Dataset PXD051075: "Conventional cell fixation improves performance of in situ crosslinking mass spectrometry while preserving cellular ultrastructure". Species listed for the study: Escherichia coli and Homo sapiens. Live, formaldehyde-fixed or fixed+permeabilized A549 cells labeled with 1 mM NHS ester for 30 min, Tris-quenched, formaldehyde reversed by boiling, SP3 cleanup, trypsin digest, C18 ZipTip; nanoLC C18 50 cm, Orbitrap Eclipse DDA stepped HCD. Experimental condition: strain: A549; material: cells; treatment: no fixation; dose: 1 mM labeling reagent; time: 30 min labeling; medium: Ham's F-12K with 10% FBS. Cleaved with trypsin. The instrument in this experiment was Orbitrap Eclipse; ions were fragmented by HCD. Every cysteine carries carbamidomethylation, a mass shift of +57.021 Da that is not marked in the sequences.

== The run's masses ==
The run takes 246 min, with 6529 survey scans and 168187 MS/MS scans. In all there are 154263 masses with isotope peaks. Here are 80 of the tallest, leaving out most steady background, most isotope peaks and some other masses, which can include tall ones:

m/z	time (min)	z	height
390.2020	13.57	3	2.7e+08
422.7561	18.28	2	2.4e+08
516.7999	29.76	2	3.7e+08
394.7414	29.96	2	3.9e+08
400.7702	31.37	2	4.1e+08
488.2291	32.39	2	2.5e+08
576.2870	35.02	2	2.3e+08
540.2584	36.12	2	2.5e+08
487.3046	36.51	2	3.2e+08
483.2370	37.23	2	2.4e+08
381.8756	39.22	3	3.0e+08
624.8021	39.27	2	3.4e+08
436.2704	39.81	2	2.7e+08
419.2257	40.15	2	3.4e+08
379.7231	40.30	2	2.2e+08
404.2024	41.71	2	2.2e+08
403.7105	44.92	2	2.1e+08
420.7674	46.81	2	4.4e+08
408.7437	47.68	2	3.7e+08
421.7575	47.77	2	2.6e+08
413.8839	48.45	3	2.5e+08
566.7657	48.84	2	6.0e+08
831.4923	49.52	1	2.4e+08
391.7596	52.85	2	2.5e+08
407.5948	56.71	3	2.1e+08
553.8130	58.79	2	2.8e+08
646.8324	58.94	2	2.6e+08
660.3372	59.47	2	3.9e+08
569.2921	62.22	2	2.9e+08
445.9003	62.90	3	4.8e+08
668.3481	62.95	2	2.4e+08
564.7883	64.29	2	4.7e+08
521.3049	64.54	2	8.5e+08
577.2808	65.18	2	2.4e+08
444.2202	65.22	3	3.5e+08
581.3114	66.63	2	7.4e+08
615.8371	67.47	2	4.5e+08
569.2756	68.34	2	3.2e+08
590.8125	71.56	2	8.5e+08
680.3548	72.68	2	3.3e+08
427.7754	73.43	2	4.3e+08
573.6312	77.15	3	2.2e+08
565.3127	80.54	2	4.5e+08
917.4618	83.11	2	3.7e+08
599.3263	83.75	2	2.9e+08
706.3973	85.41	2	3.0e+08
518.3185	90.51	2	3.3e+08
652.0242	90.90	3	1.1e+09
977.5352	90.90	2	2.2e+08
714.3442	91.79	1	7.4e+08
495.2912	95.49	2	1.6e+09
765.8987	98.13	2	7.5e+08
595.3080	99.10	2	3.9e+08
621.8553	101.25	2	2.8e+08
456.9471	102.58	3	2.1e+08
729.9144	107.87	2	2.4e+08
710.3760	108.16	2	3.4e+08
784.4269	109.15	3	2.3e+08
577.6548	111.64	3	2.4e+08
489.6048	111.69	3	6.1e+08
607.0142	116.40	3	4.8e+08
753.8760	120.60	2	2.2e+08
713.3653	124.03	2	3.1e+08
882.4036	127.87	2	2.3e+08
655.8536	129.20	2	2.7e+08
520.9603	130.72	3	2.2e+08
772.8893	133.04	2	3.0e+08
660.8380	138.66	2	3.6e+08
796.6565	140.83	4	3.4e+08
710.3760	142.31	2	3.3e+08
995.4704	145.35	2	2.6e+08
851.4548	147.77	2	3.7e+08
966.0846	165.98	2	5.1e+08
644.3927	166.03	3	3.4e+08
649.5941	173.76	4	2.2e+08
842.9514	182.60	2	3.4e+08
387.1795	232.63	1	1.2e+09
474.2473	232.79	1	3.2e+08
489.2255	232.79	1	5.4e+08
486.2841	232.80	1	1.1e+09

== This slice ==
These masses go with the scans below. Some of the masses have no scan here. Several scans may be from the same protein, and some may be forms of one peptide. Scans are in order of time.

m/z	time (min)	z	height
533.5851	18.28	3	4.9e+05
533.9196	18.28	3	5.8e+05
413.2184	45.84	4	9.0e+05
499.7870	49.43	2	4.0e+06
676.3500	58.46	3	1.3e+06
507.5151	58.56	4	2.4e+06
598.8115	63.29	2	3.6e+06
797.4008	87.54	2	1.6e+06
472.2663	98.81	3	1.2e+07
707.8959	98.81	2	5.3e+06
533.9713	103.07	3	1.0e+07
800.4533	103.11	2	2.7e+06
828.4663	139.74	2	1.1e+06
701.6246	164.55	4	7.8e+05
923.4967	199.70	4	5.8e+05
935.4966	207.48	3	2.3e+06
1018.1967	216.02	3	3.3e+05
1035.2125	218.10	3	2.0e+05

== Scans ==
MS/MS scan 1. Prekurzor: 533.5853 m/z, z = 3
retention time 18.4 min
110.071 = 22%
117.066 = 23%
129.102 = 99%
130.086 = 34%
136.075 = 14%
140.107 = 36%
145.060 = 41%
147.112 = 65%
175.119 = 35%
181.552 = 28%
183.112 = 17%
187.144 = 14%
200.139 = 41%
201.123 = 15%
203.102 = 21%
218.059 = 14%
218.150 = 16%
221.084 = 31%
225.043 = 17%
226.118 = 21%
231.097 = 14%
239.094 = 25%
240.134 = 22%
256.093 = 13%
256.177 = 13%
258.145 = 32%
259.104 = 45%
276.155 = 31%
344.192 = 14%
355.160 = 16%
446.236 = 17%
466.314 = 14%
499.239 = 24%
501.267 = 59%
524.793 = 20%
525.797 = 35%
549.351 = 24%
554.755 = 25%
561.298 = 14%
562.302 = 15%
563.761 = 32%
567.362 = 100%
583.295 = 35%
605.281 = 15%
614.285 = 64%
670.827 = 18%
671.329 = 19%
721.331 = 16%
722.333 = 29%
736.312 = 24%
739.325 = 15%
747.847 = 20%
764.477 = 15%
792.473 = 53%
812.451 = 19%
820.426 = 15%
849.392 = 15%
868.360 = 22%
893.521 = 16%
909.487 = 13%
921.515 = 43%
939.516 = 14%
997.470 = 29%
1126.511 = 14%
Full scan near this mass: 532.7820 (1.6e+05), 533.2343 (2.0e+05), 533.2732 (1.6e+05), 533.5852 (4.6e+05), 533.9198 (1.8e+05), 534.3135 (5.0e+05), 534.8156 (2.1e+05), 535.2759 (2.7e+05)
Matches:
1. SGNLTEDDK(+56.03)HNNAK [fairly confident, 85%]
Ions assigned: H immonium 110.071, a2 117.066, y1-H2O 129.102, y1-NH3 130.086, b2 145.060, y1 147.112, y2-H2O 200.139, y2-NH3 201.123, y2 218.150, b3 259.104, b4-NH3 355.160, y4 446.236, y8²⁺ 499.239, y9-H2O²⁺ 554.755, y9²⁺ 563.761, y5 583.295, y10-H2O²⁺ 605.281, y10²⁺ 614.285, y11²⁺ 670.827, y11²⁺ iso1 671.329, y13-NH3²⁺ 747.847, y8 997.470, y9 1126.511

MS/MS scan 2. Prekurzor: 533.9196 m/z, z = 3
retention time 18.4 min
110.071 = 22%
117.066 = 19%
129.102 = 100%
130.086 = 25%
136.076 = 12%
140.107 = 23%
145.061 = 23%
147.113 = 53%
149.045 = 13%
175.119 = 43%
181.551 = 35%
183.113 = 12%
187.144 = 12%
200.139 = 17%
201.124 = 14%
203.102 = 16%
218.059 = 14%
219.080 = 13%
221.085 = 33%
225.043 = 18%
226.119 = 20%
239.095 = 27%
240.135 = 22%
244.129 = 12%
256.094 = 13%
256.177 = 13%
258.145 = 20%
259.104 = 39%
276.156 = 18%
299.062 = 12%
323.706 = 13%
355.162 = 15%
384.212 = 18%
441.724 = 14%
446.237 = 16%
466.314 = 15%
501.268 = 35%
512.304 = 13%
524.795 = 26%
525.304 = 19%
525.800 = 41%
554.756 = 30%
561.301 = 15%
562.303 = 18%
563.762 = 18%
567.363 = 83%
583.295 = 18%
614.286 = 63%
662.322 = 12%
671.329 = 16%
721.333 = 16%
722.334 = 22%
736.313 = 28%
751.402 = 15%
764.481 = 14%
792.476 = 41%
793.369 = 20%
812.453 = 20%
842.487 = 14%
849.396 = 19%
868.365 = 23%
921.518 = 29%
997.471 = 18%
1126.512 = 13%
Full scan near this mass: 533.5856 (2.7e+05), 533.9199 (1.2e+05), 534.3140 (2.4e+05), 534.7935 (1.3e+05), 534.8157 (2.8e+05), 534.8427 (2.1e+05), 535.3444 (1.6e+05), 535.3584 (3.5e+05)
Matches:
1. SGNLTEDDK(+56.03)HNNAK at M+1 [fairly confident, 90%]
Ions assigned: H immonium 110.071, a2 117.066, y1-H2O 129.102, y1-NH3 130.086, b2 145.061, y1 147.113, y2-H2O 200.139, y2-NH3 201.124, b3 259.104, b4-NH3 355.162, y6²⁺ 384.212, y7²⁺ 441.724, y4 446.237, y9-H2O²⁺ 554.756, y9²⁺ 563.762, y5 583.295, y10²⁺ 614.286, y11-NH3²⁺ 662.322, y8 997.471, y9 1126.512

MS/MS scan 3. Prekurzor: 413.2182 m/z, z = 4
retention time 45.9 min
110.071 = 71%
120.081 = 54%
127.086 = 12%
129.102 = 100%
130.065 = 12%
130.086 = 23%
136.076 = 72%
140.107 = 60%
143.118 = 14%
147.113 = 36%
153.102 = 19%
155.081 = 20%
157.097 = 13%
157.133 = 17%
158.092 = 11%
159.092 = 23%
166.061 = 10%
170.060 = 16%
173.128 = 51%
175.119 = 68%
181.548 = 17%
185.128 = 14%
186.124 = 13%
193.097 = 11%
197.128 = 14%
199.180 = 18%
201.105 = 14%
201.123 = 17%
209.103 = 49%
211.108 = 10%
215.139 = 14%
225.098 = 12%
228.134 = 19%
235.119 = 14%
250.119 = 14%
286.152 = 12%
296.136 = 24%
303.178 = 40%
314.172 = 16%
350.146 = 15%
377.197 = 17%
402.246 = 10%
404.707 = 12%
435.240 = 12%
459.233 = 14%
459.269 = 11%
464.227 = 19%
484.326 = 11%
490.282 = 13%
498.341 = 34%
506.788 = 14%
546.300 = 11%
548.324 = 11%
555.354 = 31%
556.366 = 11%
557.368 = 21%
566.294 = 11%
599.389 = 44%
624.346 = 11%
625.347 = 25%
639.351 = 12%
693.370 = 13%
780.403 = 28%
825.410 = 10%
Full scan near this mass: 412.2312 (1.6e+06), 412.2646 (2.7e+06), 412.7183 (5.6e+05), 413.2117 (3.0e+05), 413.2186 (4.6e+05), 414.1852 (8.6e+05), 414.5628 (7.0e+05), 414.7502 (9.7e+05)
Matches:
1. AHSPALGVHSFSGVQR [confident, 99%]
Ions assigned: H immonium 110.071, F immonium 120.081, y1-NH3 158.092, y1 175.119, b2 209.103, y2-NH3 286.152, b3 296.136, y2 303.178, y3 402.246, y8²⁺ 459.233, y4 459.269, b5 464.227, y5 546.300, y6 693.370, y7 780.403

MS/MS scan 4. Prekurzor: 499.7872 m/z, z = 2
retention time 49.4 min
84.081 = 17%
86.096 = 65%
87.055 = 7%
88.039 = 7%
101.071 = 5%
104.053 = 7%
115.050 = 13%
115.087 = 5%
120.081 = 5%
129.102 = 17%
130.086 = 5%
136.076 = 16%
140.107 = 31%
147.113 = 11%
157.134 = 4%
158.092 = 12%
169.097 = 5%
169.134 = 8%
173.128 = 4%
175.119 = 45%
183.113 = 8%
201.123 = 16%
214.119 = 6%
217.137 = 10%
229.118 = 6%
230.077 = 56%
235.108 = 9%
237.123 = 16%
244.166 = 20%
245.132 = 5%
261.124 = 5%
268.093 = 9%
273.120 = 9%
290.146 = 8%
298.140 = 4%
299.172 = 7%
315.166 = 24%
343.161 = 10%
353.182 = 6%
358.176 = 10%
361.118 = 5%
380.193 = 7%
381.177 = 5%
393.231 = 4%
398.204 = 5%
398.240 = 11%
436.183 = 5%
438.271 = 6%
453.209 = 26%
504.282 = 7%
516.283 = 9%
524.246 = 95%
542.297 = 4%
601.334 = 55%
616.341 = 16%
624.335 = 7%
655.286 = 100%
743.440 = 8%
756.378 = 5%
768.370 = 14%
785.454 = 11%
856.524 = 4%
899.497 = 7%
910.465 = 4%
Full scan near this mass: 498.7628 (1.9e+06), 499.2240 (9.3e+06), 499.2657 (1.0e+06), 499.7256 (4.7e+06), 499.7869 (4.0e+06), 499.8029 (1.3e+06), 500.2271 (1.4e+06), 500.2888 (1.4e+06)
Matches:
1. VNK(+56.03)PPYPK [fairly confident, 90%]
Ions assigned: K-NH3 immonium 84.081, N immonium 87.055, y1-H2O 129.102, y1-NH3 130.086, Y immonium 136.076, y1 147.113, b2 214.119, y2 244.166, y6²⁺ 393.231, b3 398.240, y4 504.282, y5 601.334, y6 785.454, y7 899.497

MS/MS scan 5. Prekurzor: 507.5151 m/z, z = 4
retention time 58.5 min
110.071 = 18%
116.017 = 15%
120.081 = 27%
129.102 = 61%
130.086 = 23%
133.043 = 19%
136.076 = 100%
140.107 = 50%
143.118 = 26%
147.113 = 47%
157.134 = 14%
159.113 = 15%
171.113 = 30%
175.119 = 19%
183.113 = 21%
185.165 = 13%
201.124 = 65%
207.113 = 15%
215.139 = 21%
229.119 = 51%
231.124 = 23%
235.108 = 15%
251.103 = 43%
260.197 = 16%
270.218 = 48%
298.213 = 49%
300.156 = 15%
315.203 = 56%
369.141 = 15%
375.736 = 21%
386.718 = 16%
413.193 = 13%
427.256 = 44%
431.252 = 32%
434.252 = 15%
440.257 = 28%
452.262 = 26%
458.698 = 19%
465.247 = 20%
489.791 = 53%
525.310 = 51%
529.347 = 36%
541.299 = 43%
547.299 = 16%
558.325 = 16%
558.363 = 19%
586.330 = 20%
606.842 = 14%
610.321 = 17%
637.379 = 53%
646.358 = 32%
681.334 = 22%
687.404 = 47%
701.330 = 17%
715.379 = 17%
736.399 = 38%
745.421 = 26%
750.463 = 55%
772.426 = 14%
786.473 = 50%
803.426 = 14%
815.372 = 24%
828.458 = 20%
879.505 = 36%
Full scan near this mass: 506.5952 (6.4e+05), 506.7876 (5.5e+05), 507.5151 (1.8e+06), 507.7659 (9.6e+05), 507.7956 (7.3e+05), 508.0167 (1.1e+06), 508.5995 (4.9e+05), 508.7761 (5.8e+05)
Matches:
1. (+56.03)-KLENCNYAVELGKHPAK [tentative, 45%]
2. K(+56.03)LENCNYAVELGKHPAK [tentative, 40%]
Ions assigned for the leading candidate: H immonium 110.071, y1-H2O 129.102, y1-NH3 130.086, C(cam) immonium 133.043, Y immonium 136.076, internal-AV-CO 143.118, y1 147.113, a1 157.134, internal-AV 171.113, y2-NH3 201.124, internal-YA-CO 207.113, internal-VE 229.119, internal-YA 235.108, a2 270.218, b2 298.213, internal-AVE 300.156, y3 315.203, y7²⁺ 375.736, b3 427.256, y8-H2O²⁺ 431.252, y4-H2O 434.252, y8²⁺ 440.257, y4 452.262, y9²⁺ 489.791, y10²⁺ 525.310, b4 541.299, y11²⁺ 606.842, y6 637.379, b5 701.330, y7 750.463, b6 815.372, y8 879.505

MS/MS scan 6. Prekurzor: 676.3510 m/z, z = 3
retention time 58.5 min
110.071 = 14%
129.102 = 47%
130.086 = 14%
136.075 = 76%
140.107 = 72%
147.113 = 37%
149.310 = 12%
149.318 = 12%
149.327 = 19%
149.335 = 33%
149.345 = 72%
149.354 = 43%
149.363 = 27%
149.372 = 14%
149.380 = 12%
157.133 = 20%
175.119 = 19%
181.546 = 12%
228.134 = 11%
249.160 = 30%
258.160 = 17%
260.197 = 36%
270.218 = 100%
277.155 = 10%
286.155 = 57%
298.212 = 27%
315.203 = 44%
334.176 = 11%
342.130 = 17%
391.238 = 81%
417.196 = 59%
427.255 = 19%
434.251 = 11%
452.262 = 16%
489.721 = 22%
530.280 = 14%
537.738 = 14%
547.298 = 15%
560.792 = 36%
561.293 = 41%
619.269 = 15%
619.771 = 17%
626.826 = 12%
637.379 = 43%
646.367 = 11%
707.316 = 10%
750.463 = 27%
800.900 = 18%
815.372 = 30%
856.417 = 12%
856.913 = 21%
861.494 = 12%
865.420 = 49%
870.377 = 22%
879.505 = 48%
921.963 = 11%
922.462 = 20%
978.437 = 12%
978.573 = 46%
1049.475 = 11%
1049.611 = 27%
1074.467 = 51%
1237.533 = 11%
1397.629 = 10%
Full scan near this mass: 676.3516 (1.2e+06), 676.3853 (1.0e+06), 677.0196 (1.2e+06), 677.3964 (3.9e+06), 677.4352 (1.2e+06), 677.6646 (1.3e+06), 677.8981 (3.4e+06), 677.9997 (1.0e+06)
Matches:
1. K(+56.03)LENCNYAVELGKHPAK [leaning, 80%]
2. (+56.03)-KLENCNYAVELGKHPAK [doubtful, 10%]
Ions assigned for the leading candidate: H immonium 110.071, y1-H2O 129.102, y1-NH3 130.086, Y immonium 136.075, y1 147.113, a1 157.133, a2 270.218, b2 298.212, y3 315.203, internal-YAV 334.176, b3 427.255, y4-H2O 434.251, y4 452.262, b7²⁺ 489.721, y6 637.379, y7 750.463, y14²⁺ 800.900, b6 815.372, y15-H2O²⁺ 856.417, y15-H2O²⁺ iso1 856.913, y8-H2O 861.494, y15²⁺ 865.420, y8 879.505, y16²⁺ 921.963, y16²⁺ iso1 922.462, b7 978.437, y9 978.573, b8 1049.475, y10 1049.611

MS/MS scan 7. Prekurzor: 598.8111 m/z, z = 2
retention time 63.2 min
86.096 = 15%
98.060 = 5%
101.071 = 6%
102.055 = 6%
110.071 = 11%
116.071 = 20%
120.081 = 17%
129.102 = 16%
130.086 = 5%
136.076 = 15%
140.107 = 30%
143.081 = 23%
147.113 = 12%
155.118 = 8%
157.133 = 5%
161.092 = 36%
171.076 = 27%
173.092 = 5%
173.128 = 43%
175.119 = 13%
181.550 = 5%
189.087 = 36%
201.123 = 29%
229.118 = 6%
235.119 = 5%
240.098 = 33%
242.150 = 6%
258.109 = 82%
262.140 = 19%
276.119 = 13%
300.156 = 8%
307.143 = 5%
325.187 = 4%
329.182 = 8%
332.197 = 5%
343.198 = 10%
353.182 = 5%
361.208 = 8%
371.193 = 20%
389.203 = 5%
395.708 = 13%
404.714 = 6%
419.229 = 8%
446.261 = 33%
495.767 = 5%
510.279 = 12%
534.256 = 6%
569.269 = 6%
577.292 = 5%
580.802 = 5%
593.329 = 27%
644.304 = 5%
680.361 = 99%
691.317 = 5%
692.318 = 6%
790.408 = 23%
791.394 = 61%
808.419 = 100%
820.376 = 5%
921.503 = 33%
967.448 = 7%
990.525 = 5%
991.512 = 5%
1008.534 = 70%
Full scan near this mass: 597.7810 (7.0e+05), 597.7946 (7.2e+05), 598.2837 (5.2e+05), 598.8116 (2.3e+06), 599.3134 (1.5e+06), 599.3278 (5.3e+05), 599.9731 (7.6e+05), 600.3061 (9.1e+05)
Matches:
1. STSIQSFK(+56.03)DK [fairly confident, 90%]
Ions assigned: L/I immonium 86.096, Q immonium 101.071, F immonium 120.081, y1-H2O 129.102, y1-NH3 130.086, y1 147.113, a2 161.092, b2-H2O 171.076, internal-SI-CO 173.128, b2 189.087, internal-SI 201.123, internal-IQ 242.150, b3-H2O 258.109, y2 262.140, b3 276.119, internal-K(+56.03)D 300.156, internal-SIQ 329.182, internal-FK(+56.03) 332.197, a4 361.208, b4-H2O 371.193, b4 389.203, y6-H2O²⁺ 395.708, y6²⁺ 404.714, internal-SFK(+56.03) 419.229, y3 446.261, y8-H2O²⁺ 495.767, internal-SFK(+56.03)D 534.256, y4 593.329, y5 680.361, y6-H2O 790.408, y6-NH3 791.394, y6 808.419, y7 921.503, y8-H2O 990.525, y8-NH3 991.512, y8 1008.534

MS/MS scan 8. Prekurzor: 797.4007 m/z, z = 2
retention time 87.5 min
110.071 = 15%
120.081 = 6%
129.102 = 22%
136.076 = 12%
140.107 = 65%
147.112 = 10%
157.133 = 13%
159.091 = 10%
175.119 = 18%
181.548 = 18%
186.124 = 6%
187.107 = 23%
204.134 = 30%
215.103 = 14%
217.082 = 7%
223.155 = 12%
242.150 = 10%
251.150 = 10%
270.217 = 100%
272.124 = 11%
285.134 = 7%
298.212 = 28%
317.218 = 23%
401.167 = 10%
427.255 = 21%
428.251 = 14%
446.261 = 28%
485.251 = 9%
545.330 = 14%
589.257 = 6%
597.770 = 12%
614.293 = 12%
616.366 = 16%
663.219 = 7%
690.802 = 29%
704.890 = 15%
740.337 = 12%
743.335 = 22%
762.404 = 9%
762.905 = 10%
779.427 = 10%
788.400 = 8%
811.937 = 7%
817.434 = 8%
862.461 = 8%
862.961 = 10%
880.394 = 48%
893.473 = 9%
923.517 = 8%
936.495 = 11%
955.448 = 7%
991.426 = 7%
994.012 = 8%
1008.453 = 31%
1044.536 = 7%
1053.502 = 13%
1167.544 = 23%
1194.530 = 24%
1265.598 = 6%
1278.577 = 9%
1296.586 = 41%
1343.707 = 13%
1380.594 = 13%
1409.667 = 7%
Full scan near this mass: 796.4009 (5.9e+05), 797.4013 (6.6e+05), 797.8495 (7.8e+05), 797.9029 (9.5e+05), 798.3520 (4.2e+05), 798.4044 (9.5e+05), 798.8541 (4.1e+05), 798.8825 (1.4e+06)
Matches:
1. K(+56.03)LENCNYAVELGK [fairly confident, 85%]
Ions assigned: y1-H2O 129.102, Y immonium 136.076, y1 147.112, a1 157.133, y2-H2O 186.124, y2-NH3 187.107, y2 204.134, a2 270.217, b2 298.212, y3 317.218, b3 427.255, y4-H2O 428.251, y4 446.261, y5 545.330, y6 616.366, y7-NH3 762.404, y7 779.427, parent-H2O²⁺ 788.400, y8 893.473, y9 1053.502, y10 1167.544, y11-H2O 1278.577, y11 1296.586, y12 1409.667

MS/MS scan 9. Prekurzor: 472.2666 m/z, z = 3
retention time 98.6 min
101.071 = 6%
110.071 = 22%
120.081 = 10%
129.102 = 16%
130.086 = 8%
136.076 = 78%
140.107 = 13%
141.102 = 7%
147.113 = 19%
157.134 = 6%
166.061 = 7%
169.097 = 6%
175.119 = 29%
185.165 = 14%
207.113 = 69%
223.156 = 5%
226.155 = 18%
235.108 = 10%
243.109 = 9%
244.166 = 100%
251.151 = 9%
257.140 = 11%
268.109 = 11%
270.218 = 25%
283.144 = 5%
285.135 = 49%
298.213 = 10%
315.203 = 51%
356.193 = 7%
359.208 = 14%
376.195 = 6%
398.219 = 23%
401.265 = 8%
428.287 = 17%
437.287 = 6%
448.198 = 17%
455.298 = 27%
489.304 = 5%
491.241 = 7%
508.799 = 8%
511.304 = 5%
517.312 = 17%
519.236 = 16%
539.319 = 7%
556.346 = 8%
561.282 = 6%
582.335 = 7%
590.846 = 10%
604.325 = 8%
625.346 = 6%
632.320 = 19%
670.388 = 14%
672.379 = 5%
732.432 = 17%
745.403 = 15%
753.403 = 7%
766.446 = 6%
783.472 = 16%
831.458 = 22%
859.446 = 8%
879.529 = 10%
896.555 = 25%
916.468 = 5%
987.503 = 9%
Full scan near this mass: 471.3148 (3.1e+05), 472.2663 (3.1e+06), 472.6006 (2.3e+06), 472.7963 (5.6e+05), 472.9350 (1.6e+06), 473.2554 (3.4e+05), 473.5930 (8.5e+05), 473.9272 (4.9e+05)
Matches:
1. AYFHLLNQIAPK [confident, 99%]
Ions assigned: Q immonium 101.071, H immonium 110.071, F immonium 120.081, y1-H2O 129.102, y1-NH3 130.086, Y immonium 136.076, internal-AP-CO 141.102, y1 147.113, internal-AP 169.097, a2 207.113, internal-HL-CO 223.156, y2-H2O 226.155, b2 235.108, internal-NQ 243.109, y2 244.166, internal-HL 251.151, internal-FH-CO 257.140, internal-FH 285.135, y3 315.203, internal-LNQ 356.193, internal-FHL 398.219, y4 428.287, internal-YFH 448.198, a4 491.241, y9-NH3²⁺ 508.799, internal-FHLL 511.304, y9²⁺ 517.312, b4 519.236, y5-NH3 539.319, y5 556.346, internal-YFHL 561.282, y10-NH3²⁺ 582.335, y10²⁺ 590.846, a5 604.325, b5 632.320, y6 670.388, y11²⁺ 672.379, b6 745.403, y7-NH3 766.446, y7 783.472, b7 859.446, y8-NH3 879.529, y8 896.555, b8 987.503

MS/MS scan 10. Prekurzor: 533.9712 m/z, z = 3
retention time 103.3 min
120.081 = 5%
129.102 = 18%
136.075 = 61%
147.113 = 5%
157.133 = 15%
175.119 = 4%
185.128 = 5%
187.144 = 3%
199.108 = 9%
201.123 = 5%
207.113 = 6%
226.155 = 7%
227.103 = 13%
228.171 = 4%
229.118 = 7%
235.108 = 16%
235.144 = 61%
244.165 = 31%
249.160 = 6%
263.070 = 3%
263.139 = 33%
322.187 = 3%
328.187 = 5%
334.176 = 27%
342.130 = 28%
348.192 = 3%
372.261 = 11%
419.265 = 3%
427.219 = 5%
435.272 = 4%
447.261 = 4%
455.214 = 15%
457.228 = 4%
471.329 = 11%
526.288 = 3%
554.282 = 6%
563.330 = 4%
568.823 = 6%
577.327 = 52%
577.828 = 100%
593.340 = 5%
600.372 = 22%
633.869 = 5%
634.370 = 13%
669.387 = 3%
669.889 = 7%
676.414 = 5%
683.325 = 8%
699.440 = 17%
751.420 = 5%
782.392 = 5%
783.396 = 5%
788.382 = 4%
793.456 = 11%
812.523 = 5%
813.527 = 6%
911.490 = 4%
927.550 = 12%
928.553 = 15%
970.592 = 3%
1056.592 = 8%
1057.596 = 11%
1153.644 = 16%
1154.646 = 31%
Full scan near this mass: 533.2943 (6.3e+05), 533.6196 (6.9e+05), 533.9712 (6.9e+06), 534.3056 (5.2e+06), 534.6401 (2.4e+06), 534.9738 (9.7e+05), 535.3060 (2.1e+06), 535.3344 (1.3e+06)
Matches:
1. VYALPEDLVEVKPK [confident, 99%]
Ions assigned: y1-H2O 129.102, Y immonium 136.075, y1 147.113, internal-AL-CO 157.133, internal-AL 185.128, internal-PE-CO 199.108, internal-DL-CO 201.123, internal-YA-CO 207.113, y2-H2O 226.155, internal-PE 227.103, internal-VK 228.171, internal-DL 229.118, internal-YA 235.108, a2 235.144, y2 244.165, b2 263.139, internal-DLV 328.187, b3 334.176, internal-PED 342.130, internal-YAL 348.192, y3 372.261, a4 419.265, b4 447.261, internal-LPED 455.214, internal-EDLV 457.228, y4 471.329, internal-PEDLV 554.282, y10²⁺ 577.327, y5 600.372, y11²⁺ 633.869, y12²⁺ 669.387, internal-PEDLVE 683.325, y6 699.440, b7 788.382, y7 812.523, y8 927.550, y9 1056.592, y10 1153.644

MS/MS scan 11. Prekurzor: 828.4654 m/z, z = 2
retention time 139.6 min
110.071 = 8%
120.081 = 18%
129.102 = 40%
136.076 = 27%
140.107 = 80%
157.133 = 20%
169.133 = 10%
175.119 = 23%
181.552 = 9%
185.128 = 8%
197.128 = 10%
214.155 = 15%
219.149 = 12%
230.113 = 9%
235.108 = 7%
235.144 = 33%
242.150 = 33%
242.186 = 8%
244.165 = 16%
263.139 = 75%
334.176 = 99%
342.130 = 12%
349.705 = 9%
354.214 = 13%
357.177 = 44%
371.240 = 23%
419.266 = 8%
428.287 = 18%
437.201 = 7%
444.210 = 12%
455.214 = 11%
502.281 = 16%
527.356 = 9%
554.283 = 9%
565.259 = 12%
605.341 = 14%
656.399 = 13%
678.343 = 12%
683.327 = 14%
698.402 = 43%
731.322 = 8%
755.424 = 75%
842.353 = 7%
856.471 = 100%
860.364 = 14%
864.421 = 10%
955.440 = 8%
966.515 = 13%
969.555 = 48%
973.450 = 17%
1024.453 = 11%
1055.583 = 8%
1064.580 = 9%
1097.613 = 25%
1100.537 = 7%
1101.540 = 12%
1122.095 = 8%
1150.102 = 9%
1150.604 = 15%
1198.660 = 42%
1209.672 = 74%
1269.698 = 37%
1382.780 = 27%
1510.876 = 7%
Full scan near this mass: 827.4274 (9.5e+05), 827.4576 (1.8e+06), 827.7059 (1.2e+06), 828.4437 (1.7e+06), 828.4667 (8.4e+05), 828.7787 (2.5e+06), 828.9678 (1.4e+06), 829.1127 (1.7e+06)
Against scan 10, this peptide measures about 56.02 Da heavier. Shared peaks include that scan's b2, b3 and y2. Shifted by that mass, divided by the ion's charge: scan 10's y3 to 428.287, y4 to 527.356, y5 to 656.399, y10 to 1209.672, y10²⁺ to 605.341.
Matches:
1. VYALPEDLVEVK(+56.03)PK [fairly confident, 90%]
Ions assigned: y1-H2O 129.102, Y immonium 136.076, a2 235.144, y2 244.165, b2 263.139, b3 334.176, internal-PED 342.130, y3 428.287, internal-LPED 455.214, y4 527.356, internal-PEDLV 554.283, y10²⁺ 605.341, y5 656.399, internal-PEDLVE 683.327, y10 1209.672

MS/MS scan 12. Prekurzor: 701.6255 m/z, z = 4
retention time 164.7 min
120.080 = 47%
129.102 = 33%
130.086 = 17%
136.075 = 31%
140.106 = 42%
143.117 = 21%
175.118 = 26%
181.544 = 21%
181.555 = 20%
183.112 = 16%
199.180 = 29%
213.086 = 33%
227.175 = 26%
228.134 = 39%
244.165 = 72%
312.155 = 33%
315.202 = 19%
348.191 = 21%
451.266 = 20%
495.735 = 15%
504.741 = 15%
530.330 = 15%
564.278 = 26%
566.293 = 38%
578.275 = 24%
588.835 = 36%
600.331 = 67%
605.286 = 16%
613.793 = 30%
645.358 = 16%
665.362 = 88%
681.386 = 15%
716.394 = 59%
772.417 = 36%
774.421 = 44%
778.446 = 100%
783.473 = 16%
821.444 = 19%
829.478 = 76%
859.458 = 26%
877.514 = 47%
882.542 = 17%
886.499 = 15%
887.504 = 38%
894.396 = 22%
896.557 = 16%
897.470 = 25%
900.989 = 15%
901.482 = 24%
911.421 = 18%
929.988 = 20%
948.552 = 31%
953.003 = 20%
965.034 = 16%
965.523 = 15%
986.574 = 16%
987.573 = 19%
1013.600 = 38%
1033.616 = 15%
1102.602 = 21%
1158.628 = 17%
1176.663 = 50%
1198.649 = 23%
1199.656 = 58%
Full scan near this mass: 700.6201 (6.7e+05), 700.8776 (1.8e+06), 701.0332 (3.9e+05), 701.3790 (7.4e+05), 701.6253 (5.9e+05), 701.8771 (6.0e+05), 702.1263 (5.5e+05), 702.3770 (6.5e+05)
Compared with scan 9, the neutral mass is about 1388.69 Da heavier. Shared peaks include scan 9's y2, y3, y7 and y8.
Matches:
1. INNFSADIKDSK(+56.03)AYFHLLNQIAPK [tentative, 60%]
2. INNFSADIK(+56.03)DSKAYFHLLNQIAPK [doubtful, 20%]
Ions assigned for the leading candidate: F immonium 120.080, y1-H2O 129.102, y1-NH3 130.086, Y immonium 136.075, b2 228.134, y2 244.165, y3 315.202, internal-K(+56.03)AYF 566.293, y17³⁺ 681.386, y20³⁺ 772.417, y7 783.473, y21³⁺ 821.444, y22³⁺ 859.458, y8 896.557, y23³⁺ 897.470, y15²⁺ 900.989, y16²⁺ 965.034, y9 1033.616

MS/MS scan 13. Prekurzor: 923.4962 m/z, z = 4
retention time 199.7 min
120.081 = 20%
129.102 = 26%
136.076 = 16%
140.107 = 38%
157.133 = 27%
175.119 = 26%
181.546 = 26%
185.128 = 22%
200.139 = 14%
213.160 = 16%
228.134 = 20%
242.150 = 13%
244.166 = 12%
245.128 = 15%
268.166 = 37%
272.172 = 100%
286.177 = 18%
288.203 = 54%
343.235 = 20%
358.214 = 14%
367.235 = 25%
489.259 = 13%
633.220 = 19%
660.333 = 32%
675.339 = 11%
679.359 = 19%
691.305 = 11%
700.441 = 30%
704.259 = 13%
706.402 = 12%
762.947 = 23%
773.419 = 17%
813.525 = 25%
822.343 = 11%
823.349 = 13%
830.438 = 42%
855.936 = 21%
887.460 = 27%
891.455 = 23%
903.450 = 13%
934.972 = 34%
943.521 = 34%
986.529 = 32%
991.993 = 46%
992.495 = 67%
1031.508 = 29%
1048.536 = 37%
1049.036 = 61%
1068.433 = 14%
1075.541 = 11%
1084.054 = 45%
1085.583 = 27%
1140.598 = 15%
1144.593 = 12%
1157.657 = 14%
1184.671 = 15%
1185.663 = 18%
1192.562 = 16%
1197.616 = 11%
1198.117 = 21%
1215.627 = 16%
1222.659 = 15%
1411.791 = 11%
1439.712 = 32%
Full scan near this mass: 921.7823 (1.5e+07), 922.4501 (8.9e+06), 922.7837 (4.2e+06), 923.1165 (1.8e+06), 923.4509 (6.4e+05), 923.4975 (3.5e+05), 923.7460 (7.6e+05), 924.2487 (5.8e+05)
Matches:
1. KLTPFIIQENLNLALNSASAIGCHVVNIGAEDLR [confident, 99%]
Ions assigned: F immonium 120.081, internal-LA-CO 157.133, y1 175.119, internal-LA 185.128, internal-NL-CO 200.139, internal-NL 228.134, internal-IQ 242.150, internal-PF 245.128, y2 288.203, b3 343.235, internal-PFI 358.214, y6 660.333, b6 700.441, b12²⁺ 706.402, b13²⁺ 762.947, y7 773.419, b7 813.525, y16²⁺ 855.936, y8 887.460, y17²⁺ 891.455, y18²⁺ 934.972, y9 986.529, y19²⁺ 991.993, y19²⁺ iso1 992.495, y20²⁺ 1048.536, y20²⁺ iso1 1049.036, y21-NH3²⁺ 1075.541, y21²⁺ 1084.054, y22²⁺ 1140.598, b10 1184.671, y23²⁺ 1197.616, y23²⁺ iso1 1198.117, y11 1222.659, b12 1411.791, y13 1439.712

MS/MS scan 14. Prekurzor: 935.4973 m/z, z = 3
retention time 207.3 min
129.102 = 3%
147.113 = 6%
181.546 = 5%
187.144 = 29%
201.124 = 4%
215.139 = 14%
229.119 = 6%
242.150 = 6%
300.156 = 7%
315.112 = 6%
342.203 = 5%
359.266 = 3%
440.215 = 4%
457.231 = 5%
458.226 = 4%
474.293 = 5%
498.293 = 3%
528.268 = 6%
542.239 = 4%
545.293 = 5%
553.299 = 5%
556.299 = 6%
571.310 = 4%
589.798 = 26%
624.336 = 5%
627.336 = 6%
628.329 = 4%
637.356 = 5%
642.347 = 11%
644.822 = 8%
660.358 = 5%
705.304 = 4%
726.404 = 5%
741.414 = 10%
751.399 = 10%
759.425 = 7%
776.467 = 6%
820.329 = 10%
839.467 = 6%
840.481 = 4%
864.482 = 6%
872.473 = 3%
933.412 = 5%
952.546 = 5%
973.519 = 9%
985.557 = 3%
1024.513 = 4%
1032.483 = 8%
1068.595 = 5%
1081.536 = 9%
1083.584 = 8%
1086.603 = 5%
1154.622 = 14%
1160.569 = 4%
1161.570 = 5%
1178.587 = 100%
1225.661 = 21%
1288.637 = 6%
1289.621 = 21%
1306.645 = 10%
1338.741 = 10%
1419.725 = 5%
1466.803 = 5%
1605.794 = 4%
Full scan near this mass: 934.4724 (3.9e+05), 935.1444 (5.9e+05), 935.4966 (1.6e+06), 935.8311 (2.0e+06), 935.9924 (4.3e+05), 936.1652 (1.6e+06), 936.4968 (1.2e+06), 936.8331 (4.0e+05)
Matches:
1. TISSSLAVVDLIDAIQPGCINYDLVK [confident, 99%]
Ions assigned: y1-H2O 129.102, y1 147.113, a2 187.144, internal-IS 201.124, b2 215.139, internal-DL 229.119, internal-IQ 242.150, internal-IDA 300.156, internal-PGC 315.112, internal-DLI 342.203, y3 359.266, internal-DLID 457.231, b5-H2O 458.226, y4 474.293, internal-PGCIN 542.239, b6-H2O 571.310, y10²⁺ 589.798, y5 637.356, b7-H2O 642.347, y11-H2O²⁺ 644.822, b7 660.358, internal-PGCINY 705.304, b8-H2O 741.414, y6 751.399, b8 759.425, b9-H2O 840.481, y7 864.482, b10 973.519, y8 1024.513, b11-H2O 1068.595, y9 1081.536, b11 1086.603, y10-H2O 1160.569, y10-NH3 1161.570, y10 1178.587, y11-H2O 1288.637, y11-NH3 1289.621, y11 1306.645, y12 1419.725, y14 1605.794
Looks chimeric with: AMTTGAIAAMLSTILYSR [z=2] - y7 839.467, y8 952.546, y9 1083.584, y10 1154.622, y11 1225.661, y12 1338.741, y14 1466.803

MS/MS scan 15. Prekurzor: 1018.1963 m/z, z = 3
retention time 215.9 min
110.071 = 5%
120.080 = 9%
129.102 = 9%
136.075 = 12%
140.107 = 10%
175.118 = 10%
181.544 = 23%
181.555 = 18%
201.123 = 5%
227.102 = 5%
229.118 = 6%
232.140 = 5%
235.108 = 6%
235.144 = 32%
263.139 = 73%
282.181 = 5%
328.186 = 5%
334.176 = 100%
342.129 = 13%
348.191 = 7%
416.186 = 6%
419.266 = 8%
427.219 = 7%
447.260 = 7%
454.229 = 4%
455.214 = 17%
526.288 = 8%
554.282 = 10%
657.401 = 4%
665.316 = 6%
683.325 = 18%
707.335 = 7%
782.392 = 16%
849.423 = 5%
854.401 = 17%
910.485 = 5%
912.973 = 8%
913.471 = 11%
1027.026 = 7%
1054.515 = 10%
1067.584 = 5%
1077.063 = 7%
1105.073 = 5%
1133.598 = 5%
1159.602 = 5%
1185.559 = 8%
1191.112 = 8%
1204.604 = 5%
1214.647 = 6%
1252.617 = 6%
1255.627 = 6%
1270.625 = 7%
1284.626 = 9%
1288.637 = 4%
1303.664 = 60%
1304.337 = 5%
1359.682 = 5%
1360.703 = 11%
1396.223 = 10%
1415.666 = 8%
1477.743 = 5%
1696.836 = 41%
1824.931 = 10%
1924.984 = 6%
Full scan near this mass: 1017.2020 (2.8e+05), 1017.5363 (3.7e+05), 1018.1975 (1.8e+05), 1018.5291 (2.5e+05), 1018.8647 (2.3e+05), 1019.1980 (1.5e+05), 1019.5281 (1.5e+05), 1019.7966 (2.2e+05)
Compared with scan 11, the neutral mass is about 1396.65 Da heavier. Shared peaks include that scan's b2 and b3. Shifted by that mass, divided by the ion's charge: that scan's y3 to 1824.931 (y15 here), y10²⁺ to 1303.664 (y22²⁺ here).
Matches:
1. VYALPEDLVEVKPK(+56.03)MVMTVFACLMGR [fairly confident, 85%]
Ions assigned: F immonium 120.080, Y immonium 136.075, y1 175.118, internal-TV 201.123, internal-PE 227.102, internal-DL 229.118, y2 232.140, internal-YA 235.108, a2 235.144, b2 263.139, internal-PK(+56.03) 282.181, internal-DLV 328.186, b3 334.176, internal-PED 342.129, internal-YAL 348.191, a4 419.266, b4 447.260, internal-LPED 455.214, internal-PEDLV 554.282, internal-PEDLVE 683.325, y6 707.335, y7 854.401, y15²⁺ 912.973, y15²⁺ iso1 913.471, y17²⁺ 1027.026, y9 1054.515, y10 1185.559, y11 1284.626, y22²⁺ 1303.664, y12 1415.666, y14 1696.836, y15 1824.931

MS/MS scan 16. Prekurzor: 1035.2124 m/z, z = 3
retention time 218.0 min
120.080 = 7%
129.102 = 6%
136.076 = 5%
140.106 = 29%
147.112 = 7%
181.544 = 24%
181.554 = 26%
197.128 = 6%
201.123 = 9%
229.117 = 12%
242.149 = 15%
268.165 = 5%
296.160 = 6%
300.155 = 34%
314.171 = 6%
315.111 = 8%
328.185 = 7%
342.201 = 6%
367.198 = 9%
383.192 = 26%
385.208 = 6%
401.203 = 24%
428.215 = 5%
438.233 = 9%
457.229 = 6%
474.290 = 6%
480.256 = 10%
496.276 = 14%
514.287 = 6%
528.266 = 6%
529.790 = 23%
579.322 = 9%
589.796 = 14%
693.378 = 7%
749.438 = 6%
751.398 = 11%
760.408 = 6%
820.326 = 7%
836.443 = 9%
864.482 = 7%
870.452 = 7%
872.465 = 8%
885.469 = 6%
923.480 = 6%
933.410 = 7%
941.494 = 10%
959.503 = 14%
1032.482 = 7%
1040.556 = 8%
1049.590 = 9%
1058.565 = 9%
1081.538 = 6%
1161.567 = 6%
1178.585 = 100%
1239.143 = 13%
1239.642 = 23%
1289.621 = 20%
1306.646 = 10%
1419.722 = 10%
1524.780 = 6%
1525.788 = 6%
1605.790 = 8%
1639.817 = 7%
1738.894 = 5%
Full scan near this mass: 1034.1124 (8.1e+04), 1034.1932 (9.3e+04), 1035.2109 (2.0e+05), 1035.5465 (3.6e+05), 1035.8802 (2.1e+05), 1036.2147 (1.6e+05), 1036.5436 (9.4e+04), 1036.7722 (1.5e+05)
Relative to scan 14, this peptide measures about 299.15 Da heavier. Recurring here: that scan's y6, y7, y9, y10, y10²⁺, y11, y12 and y14. Moved by the same mass: scan 14's b2 to 514.287 (b4 here), b7 to 959.503 (b9 here), b8 to 1058.565 (b10 here).
Matches:
1. DK(+56.03)TISSSLAVVDLIDAIQPGCINYDLVK [fairly confident, 90%]
Ions assigned: y1-H2O 129.102, Y immonium 136.076, y1 147.112, internal-IS 201.123, internal-DL 229.117, internal-IQ 242.149, b2 300.155, internal-VVD 314.171, internal-PGC 315.111, internal-VDL 328.185, internal-DLI 342.201, y6-H2O²⁺ 367.198, b3-H2O 383.192, internal-AVVD 385.208, b3 401.203, internal-DAIQ 428.215, internal-DLID 457.229, y4 474.290, b9²⁺ 480.256, b4-H2O 496.276, b4 514.287, b10²⁺ 529.790, b11²⁺ 579.322, y10²⁺ 589.796, b13²⁺ 693.378, y6 751.398, y7 864.482, b8-H2O 870.452, b9-H2O 941.494, b9 959.503, b20²⁺ 1040.556, b10 1058.565, y9 1081.538, y10-NH3 1161.567, y10 1178.585, y11-NH3 1289.621, y11 1306.646, y12 1419.722, y14 1605.790

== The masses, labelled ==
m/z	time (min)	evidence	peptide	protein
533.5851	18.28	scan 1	SGNLTEDDK(+56.03)HNNAK	PLS3
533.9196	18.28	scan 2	SGNLTEDDK(+56.03)HNNAK at M+1	PLS3
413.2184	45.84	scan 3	AHSPALGVHSFSGVQR	ANAPC1
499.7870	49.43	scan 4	VNK(+56.03)PPYPK	PLS3 (or a close relative)
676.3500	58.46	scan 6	K(+56.03)LENCNYAVELGKHPAK (site uncertain)	PLS3
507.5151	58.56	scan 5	(+56.03)-KLENCNYAVELGKHPAK (site uncertain)	PLS3
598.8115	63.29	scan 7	STSIQSFK(+56.03)DK	PLS3
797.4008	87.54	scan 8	K(+56.03)LENCNYAVELGK	PLS3 (or a close relative)
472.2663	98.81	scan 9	AYFHLLNQIAPK	PLS3 (or a close relative)
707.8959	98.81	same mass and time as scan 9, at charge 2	AYFHLLNQIAPK	PLS3 (or a close relative)
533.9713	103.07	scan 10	VYALPEDLVEVKPK	PLS3
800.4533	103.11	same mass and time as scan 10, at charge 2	VYALPEDLVEVKPK	PLS3
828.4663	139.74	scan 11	VYALPEDLVEVK(+56.03)PK	PLS3
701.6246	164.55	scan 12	INNFSADIKDSK(+56.03)AYFHLLNQIAPK (uncertain)	PLS3, if the peptide is right
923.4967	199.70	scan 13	KLTPFIIQENLNLALNSASAIGCHVVNIGAEDLR	PLS3
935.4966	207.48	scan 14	TISSSLAVVDLIDAIQPGCINYDLVK	PLS3
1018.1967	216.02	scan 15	VYALPEDLVEVKPK(+56.03)MVMTVFACLMGR	PLS3
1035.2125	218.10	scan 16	DK(+56.03)TISSSLAVVDLIDAIQPGCINYDLVK	PLS3

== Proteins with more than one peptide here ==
- Scans 1, 2, 4, 5, 6, 7, 8, 9, 10, 11, 13, 14, 15 and 16: 11 peptides of Plastin-3 (PLS3, P13797). These scans cover residues 187-220, 301-312, 445-452, 459-475, 538-587 and 600-625 of its 630 residues. 3 of the peptides could also come from a close relative. Scan 12 may belong here too.